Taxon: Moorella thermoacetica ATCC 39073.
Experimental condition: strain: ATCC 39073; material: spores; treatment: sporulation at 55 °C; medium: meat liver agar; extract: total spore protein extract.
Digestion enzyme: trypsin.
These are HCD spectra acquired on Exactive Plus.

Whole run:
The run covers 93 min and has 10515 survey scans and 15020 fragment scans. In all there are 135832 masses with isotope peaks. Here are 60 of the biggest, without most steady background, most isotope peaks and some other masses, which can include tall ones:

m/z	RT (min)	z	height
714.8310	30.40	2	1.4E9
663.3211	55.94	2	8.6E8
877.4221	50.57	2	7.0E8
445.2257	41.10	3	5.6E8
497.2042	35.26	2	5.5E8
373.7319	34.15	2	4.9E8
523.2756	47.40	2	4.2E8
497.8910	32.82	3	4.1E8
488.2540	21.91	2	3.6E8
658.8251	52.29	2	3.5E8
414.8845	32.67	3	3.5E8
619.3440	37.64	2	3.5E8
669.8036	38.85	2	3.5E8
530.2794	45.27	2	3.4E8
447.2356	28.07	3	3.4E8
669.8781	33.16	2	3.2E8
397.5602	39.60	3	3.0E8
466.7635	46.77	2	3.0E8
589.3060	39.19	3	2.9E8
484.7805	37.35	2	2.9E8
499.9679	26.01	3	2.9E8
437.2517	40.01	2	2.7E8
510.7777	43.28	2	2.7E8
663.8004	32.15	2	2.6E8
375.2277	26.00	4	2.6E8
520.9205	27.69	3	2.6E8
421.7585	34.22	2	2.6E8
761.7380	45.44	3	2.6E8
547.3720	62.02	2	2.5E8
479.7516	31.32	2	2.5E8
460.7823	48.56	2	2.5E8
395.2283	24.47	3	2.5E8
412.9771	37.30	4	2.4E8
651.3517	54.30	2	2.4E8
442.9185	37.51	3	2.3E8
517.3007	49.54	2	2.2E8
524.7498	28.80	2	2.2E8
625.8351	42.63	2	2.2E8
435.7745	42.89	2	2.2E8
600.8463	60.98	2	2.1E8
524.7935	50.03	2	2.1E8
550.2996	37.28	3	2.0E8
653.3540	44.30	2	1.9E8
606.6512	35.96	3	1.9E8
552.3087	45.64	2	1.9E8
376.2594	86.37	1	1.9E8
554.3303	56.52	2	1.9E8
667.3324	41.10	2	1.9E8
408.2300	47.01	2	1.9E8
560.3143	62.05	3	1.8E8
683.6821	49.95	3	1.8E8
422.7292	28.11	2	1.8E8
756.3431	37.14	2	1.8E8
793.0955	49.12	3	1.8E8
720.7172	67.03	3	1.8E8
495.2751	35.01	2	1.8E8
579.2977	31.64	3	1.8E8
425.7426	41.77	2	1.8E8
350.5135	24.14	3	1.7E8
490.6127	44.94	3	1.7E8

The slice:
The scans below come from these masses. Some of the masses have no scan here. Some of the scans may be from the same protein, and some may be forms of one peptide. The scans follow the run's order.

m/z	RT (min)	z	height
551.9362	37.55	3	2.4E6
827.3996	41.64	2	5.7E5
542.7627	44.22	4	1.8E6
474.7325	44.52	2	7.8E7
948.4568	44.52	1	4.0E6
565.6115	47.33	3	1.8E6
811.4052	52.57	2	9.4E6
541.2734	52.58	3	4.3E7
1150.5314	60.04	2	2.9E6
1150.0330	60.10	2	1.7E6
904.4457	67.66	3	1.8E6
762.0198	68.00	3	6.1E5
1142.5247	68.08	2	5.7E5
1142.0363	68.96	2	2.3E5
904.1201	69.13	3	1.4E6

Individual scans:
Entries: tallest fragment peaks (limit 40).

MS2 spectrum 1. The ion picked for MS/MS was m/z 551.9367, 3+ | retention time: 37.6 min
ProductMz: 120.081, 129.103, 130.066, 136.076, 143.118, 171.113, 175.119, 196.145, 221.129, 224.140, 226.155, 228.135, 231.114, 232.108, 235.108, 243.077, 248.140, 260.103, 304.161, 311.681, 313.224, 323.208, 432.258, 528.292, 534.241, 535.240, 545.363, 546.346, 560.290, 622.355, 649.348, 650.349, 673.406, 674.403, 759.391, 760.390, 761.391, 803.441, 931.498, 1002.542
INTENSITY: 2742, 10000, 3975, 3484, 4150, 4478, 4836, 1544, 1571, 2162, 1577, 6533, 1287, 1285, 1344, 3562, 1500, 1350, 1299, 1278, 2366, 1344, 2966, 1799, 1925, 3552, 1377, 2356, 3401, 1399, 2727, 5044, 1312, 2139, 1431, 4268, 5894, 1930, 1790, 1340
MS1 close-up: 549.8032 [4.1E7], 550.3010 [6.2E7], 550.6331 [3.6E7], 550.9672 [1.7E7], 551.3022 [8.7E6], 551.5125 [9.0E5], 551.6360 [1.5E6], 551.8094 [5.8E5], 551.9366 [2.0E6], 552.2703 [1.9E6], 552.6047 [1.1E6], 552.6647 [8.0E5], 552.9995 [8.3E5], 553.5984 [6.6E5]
Fragment annotation: none made
Assignment: unknown

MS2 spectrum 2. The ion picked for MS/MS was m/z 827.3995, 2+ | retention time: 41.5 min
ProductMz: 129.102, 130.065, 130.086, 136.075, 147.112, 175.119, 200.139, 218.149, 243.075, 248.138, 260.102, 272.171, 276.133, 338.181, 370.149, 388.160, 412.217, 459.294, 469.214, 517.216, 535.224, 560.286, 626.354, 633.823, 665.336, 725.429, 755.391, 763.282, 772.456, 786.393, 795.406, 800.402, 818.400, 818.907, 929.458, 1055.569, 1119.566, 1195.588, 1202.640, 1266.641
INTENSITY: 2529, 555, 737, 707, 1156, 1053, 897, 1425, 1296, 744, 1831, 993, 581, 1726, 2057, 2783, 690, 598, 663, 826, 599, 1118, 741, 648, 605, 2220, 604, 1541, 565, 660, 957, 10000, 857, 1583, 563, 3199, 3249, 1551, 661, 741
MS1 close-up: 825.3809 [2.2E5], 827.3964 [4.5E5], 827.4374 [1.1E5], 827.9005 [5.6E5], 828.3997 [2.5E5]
Fragment annotation: 147.112 [y1], 218.149 [y2], 1119.566 [y10], 560.286 [y10++], 1266.641 [y11], 633.823 [y11++], 260.102 [b2], 388.160 [b3], 535.224 [b4], 129.102 [y1-H2O], 130.086 [y1-NH3], 200.139 [y2-H2O], 772.456 [y7-CH4SO], 1055.569 [y10-CH4SO], 1202.640 [y11-CH4SO], 370.149 [b3-H2O], 517.216 [b4-H2O], 412.217 [int(PADK)]
Assignment: GW(ox)QFPADKTIEM(ox)AK [0.35]

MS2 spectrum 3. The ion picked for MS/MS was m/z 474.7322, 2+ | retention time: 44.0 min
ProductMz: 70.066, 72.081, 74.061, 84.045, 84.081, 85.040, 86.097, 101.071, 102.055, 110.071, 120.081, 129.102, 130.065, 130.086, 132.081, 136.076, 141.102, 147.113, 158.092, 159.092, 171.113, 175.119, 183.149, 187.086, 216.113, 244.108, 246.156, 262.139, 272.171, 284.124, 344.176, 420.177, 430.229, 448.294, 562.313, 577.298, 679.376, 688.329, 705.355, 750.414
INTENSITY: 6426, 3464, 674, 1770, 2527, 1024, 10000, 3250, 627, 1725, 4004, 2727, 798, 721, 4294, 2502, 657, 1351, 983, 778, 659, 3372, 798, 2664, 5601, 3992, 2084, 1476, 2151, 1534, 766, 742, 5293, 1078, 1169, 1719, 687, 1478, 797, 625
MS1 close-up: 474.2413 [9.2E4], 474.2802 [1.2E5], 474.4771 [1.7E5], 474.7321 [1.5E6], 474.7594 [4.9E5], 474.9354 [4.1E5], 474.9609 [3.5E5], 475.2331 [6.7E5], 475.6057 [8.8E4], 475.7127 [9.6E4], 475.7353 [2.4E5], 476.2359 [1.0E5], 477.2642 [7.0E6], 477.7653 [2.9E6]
Fragment annotation: 147.113 [y1], 262.139 [y2], 430.229 [y4], 577.298 [y5], 705.355 [y6], 244.108 [b2], 129.102 [y1-H2O], 130.086 [y1-NH3], 688.329 [y6-NH3], 216.113 [a2], 284.124 [int(PAD)], 70.066 [imm(P)], 84.045 [imm(Q-NH3)], 84.081 [imm(K-NH3)], 101.071 [imm(Q)], 120.081 [imm(F)], 159.092 [imm(W)]
Assignment: GWQFPADK [0.99]

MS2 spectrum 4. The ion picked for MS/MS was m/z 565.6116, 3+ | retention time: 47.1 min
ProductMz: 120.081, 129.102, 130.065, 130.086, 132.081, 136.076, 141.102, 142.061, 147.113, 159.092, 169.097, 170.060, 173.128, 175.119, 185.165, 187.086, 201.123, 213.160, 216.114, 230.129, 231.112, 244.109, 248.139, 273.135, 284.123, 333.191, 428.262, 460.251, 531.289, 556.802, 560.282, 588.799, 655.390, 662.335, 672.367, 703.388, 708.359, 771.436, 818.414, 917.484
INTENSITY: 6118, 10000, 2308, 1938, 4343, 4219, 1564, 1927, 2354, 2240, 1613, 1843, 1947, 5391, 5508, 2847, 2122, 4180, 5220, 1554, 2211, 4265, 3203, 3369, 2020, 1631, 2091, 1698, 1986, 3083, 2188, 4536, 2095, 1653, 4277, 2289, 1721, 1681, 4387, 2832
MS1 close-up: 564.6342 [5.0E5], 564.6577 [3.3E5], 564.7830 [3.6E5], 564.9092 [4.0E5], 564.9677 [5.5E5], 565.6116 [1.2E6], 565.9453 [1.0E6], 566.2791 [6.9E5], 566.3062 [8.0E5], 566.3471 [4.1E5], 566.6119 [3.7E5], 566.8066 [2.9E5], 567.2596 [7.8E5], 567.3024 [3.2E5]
Fragment annotation: 147.113 [y1], 708.359 [y6], 588.799 [y10++], 662.335 [y11++], 244.109 [b2], 129.102 [y1-H2O], 130.086 [y1-NH3], 201.123 [y2-NH3], 556.802 [y10-CH4SO++], 216.114 [a2], 284.123 [int(PAD)], 120.081 [imm(F)], 159.092 [imm(W)]
Assignment: GWQFPADK(cam)TIEM(ox)AK [0.30]; alternatively GWQFPAD(cam)KTIEM(ox)AK [0.05]

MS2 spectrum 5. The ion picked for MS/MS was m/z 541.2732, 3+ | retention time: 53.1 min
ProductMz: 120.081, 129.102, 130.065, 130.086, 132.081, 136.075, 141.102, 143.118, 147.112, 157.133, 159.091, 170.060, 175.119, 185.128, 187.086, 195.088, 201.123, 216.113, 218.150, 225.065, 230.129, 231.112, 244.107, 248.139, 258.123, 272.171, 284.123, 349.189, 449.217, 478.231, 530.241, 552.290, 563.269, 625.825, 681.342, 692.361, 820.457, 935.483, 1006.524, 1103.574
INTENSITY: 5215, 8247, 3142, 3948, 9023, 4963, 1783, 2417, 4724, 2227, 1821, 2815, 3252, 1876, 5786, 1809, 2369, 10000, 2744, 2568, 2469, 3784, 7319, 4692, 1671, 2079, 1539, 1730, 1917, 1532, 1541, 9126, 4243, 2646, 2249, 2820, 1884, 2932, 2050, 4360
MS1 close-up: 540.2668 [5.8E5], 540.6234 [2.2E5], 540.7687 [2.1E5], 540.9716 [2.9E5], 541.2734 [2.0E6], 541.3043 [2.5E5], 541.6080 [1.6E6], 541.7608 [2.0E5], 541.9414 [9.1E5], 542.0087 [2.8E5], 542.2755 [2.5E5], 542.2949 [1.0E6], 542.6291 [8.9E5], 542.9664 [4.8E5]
Compared with scan 3, the neutral mass is about 673.35 Da heavier. The peaks in common include that scan's b2 and y1. Moved by the same mass: that scan's y2 to 935.483 (y8 here), y4 to 1103.574 (y10 here).
Fragment annotation: 147.112 [y1], 218.150 [y2], 349.189 [y3], 478.231 [y4], 692.361 [y6], 820.457 [y7], 935.483 [y8], 1006.524 [y9], 1103.574 [y10], 552.290 [y10++], 625.825 [y11++], 244.107 [b2], 129.102 [y1-H2O], 130.086 [y1-NH3], 201.123 [y2-NH3], 681.342 [y12-NH3++], 216.113 [a2], 284.123 [int(PAD)], 120.081 [imm(F)], 159.091 [imm(W)]
Assignment: GWQFPADKTIEMAK [0.99]

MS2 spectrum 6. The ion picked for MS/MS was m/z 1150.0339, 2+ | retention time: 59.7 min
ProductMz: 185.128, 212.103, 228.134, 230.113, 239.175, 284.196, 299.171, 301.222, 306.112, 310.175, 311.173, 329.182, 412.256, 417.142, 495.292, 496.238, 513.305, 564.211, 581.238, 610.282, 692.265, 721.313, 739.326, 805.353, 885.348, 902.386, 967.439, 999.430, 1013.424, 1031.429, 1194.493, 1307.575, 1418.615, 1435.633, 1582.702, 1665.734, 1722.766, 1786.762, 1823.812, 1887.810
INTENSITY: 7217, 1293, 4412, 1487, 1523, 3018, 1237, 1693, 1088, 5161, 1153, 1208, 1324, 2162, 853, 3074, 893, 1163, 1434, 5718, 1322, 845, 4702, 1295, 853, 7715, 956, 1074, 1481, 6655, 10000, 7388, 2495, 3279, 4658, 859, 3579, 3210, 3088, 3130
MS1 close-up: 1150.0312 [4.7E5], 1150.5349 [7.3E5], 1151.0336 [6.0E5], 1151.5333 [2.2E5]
Fragment annotation: 310.175 [y2], 496.238 [y4], 610.282 [y5], 739.326 [y6], 902.386 [y7], 1031.429 [y8], 1194.493 [y9], 1307.575 [y10], 1435.633 [y11], 1582.702 [y12], 1786.762 [y14], 1887.810 [y15], 185.128 [b2], 284.196 [b3], 412.256 [b4], 513.305 [b5], 721.313 [y6-H2O], 1013.424 [y8-H2O], 1418.615 [y11-NH3], 1665.734 [y13-CH4SO], 1722.766 [y14-CH4SO], 1823.812 [y15-CH4SO], 999.430 [y16-H2O++], 495.292 [b5-H2O], 212.103 [int(QT-H2O)], 228.134 [int(VQ)], 230.113 [int(QT)], 299.171 [int(AVQ)], 306.112 [int(TGM(ox))], 311.173 [int(VQT-H2O)], 329.182 [int(VQT)]
Assignment: LAVQTGM(ox)FQLYEYENGEYK [0.99]

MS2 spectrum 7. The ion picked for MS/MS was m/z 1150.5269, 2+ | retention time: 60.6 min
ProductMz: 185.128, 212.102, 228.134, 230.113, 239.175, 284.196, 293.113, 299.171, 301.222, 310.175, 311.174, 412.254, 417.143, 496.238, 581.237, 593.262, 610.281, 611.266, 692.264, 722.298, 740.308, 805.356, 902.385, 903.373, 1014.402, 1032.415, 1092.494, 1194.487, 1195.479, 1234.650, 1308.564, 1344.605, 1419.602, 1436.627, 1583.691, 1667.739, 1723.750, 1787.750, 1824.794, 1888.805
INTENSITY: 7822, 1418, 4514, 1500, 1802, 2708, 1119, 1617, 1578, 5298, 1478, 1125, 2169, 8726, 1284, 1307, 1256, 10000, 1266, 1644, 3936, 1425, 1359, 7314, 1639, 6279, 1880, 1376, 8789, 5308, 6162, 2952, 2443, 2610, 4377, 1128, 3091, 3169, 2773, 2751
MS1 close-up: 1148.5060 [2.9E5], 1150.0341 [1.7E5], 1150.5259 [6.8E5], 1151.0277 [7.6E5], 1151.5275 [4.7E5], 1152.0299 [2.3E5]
Against scan 6, this peptide measures about 0.99 Da heavier. Recurring here: that scan's b2, b3, b4, y2 and y4. Shifted by that mass: scan 6's y5 to 611.266, y6 to 740.308, y7 to 903.373, y8 to 1032.415, y9 to 1195.479.
Fragment annotation: 310.175 [y2], 496.238 [y4], 611.266 [y5], 740.308 [y6], 903.373 [y7], 1032.415 [y8], 1195.479 [y9], 1308.564 [y10], 1436.627 [y11], 1583.691 [y12], 1787.750 [y14], 1888.805 [y15], 185.128 [b2], 284.196 [b3], 412.254 [b4], 593.262 [y5-H2O], 722.298 [y6-H2O], 1014.402 [y8-H2O], 1419.602 [y11-NH3], 1723.750 [y14-CH4SO], 1824.794 [y15-CH4SO], 212.102 [int(QT-H2O)], 228.134 [int(VQ)], 230.113 [int(QT)], 293.113 [int(YE)], 299.171 [int(AVQ)]
Assignment: LAVQTGM(ox)FQLYEYEN(deam)GEYK [0.98]

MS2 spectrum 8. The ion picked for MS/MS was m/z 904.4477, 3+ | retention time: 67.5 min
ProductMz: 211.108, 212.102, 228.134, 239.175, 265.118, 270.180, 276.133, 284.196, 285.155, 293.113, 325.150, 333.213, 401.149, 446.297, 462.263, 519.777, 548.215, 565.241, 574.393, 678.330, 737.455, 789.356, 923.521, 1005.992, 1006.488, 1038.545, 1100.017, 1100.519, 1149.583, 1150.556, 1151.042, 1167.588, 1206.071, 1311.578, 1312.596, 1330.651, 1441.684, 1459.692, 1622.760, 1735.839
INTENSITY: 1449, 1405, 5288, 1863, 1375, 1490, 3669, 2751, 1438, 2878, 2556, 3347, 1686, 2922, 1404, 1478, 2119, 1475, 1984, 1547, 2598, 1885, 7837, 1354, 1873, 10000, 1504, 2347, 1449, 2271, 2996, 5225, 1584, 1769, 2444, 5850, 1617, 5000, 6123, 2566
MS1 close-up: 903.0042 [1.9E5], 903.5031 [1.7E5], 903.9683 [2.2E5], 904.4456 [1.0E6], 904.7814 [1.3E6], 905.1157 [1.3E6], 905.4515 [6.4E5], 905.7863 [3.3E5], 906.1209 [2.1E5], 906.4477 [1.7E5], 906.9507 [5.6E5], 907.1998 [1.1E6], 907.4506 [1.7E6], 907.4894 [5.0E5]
Fragment annotation: 333.213 [y3], 446.297 [y4], 574.393 [y5], 737.455 [y6], 923.521 [y8], 462.263 [y8++], 1038.545 [y9], 519.777 [y9++], 1167.588 [y10], 1330.651 [y11], 1459.692 [y12], 1622.760 [y13], 1735.839 [y14], 1005.992 [y16++], 1100.017 [y18++], 284.196 [b3], 1149.583 [y10-H2O], 1441.684 [y12-H2O], 228.134 [int(VQ)], 265.118 [int(YE-CO)], 276.133 [int(FQ)], 293.113 [int(YE)], 1006.488 [y16++ isotope], 1100.519 [y18++ isotope]
Assignment: LAVQTGMFQLYEYEN(deam)GEYKLSVK [0.99]

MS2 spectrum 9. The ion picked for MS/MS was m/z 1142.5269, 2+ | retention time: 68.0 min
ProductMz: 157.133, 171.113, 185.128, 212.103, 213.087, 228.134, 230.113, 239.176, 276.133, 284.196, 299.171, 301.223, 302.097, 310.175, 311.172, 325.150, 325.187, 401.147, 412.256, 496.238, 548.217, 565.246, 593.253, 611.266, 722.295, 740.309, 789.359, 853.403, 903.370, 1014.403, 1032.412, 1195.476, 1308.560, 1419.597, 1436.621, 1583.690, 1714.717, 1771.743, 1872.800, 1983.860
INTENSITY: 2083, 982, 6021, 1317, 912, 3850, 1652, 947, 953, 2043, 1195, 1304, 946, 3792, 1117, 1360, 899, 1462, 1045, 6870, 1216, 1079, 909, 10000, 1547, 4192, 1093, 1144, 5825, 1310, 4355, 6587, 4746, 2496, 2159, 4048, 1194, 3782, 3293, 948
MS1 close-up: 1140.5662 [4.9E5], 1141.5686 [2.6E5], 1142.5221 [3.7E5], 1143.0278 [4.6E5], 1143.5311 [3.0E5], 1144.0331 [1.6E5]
Relative to scan 7, this peptide measures about 16.00 Da lighter. Recurring here: scan 7's y5, y6, y7, y8, y9, y10, y11 and y12. Shifted by that mass: that scan's y14 to 1771.743, y15 to 1872.800.
Fragment annotation: 310.175 [y2], 496.238 [y4], 611.266 [y5], 740.309 [y6], 903.370 [y7], 1032.412 [y8], 1195.476 [y9], 1308.560 [y10], 1436.621 [y11], 1583.690 [y12], 1714.717 [y13], 1771.743 [y14], 1872.800 [y15], 185.128 [b2], 284.196 [b3], 412.256 [b4], 593.253 [y5-H2O], 722.295 [y6-H2O], 1014.403 [y8-H2O], 1419.597 [y11-NH3], 157.133 [a2], 171.113 [int(AV)], 212.103 [int(QT-H2O)], 228.134 [int(VQ)], 230.113 [int(QT)], 276.133 [int(FQ)], 299.171 [int(AVQ)], 302.097 [int(EN(deam)G)]
Assignment: LAVQTGMFQLYEYEN(deam)GEYK [0.99]

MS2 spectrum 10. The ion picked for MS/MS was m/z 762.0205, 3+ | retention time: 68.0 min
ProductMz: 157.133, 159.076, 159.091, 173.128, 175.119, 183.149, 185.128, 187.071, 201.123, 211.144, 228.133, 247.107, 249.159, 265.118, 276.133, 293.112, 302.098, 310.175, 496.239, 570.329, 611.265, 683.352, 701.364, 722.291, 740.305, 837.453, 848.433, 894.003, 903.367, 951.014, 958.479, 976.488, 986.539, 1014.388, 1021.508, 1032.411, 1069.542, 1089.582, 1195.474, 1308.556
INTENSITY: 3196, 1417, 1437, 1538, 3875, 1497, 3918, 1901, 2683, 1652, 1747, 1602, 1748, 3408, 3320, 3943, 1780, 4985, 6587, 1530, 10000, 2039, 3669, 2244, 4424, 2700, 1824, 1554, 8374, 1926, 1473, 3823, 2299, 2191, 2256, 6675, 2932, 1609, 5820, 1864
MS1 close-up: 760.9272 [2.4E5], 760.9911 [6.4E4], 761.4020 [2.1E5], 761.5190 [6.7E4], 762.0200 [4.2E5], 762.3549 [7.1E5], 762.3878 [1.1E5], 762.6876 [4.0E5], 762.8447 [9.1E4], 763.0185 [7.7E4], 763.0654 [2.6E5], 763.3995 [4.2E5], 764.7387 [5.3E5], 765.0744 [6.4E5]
Same neutral mass as scan 9, in a different charge state and at about the same time. Shared peaks include scan 9's y2, y4, y5, y6, y7, y8, y9 and y10.
Fragment annotation: 310.175 [y2], 496.239 [y4], 611.265 [y5], 740.305 [y6], 903.367 [y7], 1032.411 [y8], 1195.474 [y9], 1308.556 [y10], 185.128 [b2], 570.329 [b6], 701.364 [b7], 848.433 [b8], 976.488 [b9], 1089.582 [b10], 722.291 [y6-H2O], 683.352 [b7-H2O], 958.479 [b9-H2O], 157.133 [a2], 159.076 [int(TG)], 187.071 [int(GE)], 228.133 [int(VQ)], 265.118 [int(YE-CO)], 276.133 [int(FQ)], 293.112 [int(YE)], 302.098 [int(EN(deam)G)]
Assignment: LAVQTGMFQLYEYEN(deam)GEYK [0.99]

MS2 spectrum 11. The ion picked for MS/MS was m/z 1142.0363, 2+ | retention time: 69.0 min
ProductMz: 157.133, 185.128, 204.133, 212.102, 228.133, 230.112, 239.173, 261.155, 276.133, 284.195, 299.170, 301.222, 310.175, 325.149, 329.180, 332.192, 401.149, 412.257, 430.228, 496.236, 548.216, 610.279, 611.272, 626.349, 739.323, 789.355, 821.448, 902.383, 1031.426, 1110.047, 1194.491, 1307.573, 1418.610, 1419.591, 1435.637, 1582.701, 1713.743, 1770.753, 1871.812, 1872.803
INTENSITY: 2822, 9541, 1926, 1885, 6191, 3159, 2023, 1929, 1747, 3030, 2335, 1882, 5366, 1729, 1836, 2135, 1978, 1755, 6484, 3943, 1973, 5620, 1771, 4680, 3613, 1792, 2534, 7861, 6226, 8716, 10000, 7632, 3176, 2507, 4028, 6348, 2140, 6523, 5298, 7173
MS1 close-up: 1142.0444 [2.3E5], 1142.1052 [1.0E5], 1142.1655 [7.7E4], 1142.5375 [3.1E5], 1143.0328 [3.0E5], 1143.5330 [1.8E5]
Relative to scan 9, the neutral mass is about 0.98 Da lighter. Recurring here: that scan's b2, b3, b4, y2 and y4. Moved by the same mass: that scan's y5 to 610.279, y6 to 739.323, y7 to 902.383, y8 to 1031.426, y9 to 1194.491.
Fragment annotation: 310.175 [y2], 496.236 [y4], 610.279 [y5], 739.323 [y6], 902.383 [y7], 1031.426 [y8], 1194.491 [y9], 1307.573 [y10], 1435.637 [y11], 1582.701 [y12], 1713.743 [y13], 1770.753 [y14], 1871.812 [y15], 185.128 [b2], 284.195 [b3], 412.257 [b4], 1418.610 [y11-NH3], 157.133 [a2], 212.102 [int(QT-H2O)], 228.133 [int(VQ)], 230.112 [int(QT)], 276.133 [int(FQ)], 299.170 [int(AVQ)], 329.180 [int(VQT)], 1872.803 [y15 isotope]
Assignment: LAVQTGMFQLYEYENGEYK [0.99]

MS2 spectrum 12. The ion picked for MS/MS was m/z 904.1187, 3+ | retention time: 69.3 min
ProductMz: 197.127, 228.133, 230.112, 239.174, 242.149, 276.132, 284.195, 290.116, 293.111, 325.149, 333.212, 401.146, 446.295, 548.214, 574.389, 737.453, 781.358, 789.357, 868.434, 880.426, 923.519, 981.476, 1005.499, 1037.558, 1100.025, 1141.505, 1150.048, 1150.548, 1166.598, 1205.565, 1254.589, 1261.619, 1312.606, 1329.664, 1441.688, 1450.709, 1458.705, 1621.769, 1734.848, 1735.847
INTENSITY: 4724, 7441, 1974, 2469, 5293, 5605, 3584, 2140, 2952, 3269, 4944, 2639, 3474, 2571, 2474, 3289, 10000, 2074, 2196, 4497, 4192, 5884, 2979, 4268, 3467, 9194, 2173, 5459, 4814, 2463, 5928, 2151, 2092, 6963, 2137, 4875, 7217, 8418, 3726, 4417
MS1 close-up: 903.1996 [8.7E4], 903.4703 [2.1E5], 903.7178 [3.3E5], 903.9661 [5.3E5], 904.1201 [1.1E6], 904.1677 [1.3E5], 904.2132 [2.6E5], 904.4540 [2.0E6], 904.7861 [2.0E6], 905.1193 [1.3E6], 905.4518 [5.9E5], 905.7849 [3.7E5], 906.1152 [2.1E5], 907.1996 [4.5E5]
Relative to scan 8, this peptide measures about 0.99 Da lighter. The peaks in common include scan 8's b3, y3, y4, y5, y6 and y8. Shifted by that mass: that scan's y9 to 1037.558, y10 to 1166.598, y11 to 1329.664, y12 to 1458.705, y13 to 1621.769.
Fragment annotation: 333.212 [y3], 446.295 [y4], 574.389 [y5], 737.453 [y6], 923.519 [y8], 1037.558 [y9], 1166.598 [y10], 1329.664 [y11], 1458.705 [y12], 1621.769 [y13], 1734.848 [y14], 1005.499 [y16++], 1150.048 [y19++], 284.195 [b3], 1441.688 [y12-NH3], 1205.565 [y20-NH3++], 228.133 [int(VQ)], 230.112 [int(QT)], 242.149 [int(QL)], 276.132 [int(FQ)], 290.116 [int(TGM)], 293.111 [int(YE)], 1150.548 [y19++ isotope], 1735.847 [y14 isotope]
Assignment: LAVQTGMFQLYEYENGEYKLSVK [0.99]

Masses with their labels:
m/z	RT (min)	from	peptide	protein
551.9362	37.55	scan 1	not assigned	-
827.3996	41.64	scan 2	GW(ox)QFPADKTIEM(ox)AK (only a guess)	Moth_1591, if the peptide is right
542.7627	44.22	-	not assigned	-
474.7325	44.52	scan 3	GWQFPADK	Moth_1591
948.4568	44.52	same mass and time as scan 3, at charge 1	GWQFPADK	Moth_1591
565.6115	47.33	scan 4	GWQFPADK(cam)TIEM(ox)AK (only a guess)	Moth_1591, if the peptide is right
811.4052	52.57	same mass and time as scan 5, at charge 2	GWQFPADKTIEMAK	Moth_1591
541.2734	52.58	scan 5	GWQFPADKTIEMAK	Moth_1591
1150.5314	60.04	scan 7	LAVQTGM(ox)FQLYEYEN(deam)GEYK	Moth_1591
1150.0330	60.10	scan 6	LAVQTGM(ox)FQLYEYENGEYK	Moth_1591
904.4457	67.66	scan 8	LAVQTGMFQLYEYEN(deam)GEYKLSVK	Moth_1591
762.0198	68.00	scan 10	LAVQTGMFQLYEYEN(deam)GEYK	Moth_1591
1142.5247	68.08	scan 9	LAVQTGMFQLYEYEN(deam)GEYK	Moth_1591
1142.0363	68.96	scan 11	LAVQTGMFQLYEYENGEYK	Moth_1591
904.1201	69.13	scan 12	LAVQTGMFQLYEYENGEYKLSVK	Moth_1591

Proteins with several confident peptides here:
- Scans 3, 5, 6, 7, 8, 9, 10, 11 and 12: 4 peptides of Oxalate oxidoreductase subunit beta (Moth_1591, Q2RI42). These scans cover residues 228-264 of its 314 residues. Scans 2 and 4 may belong here too.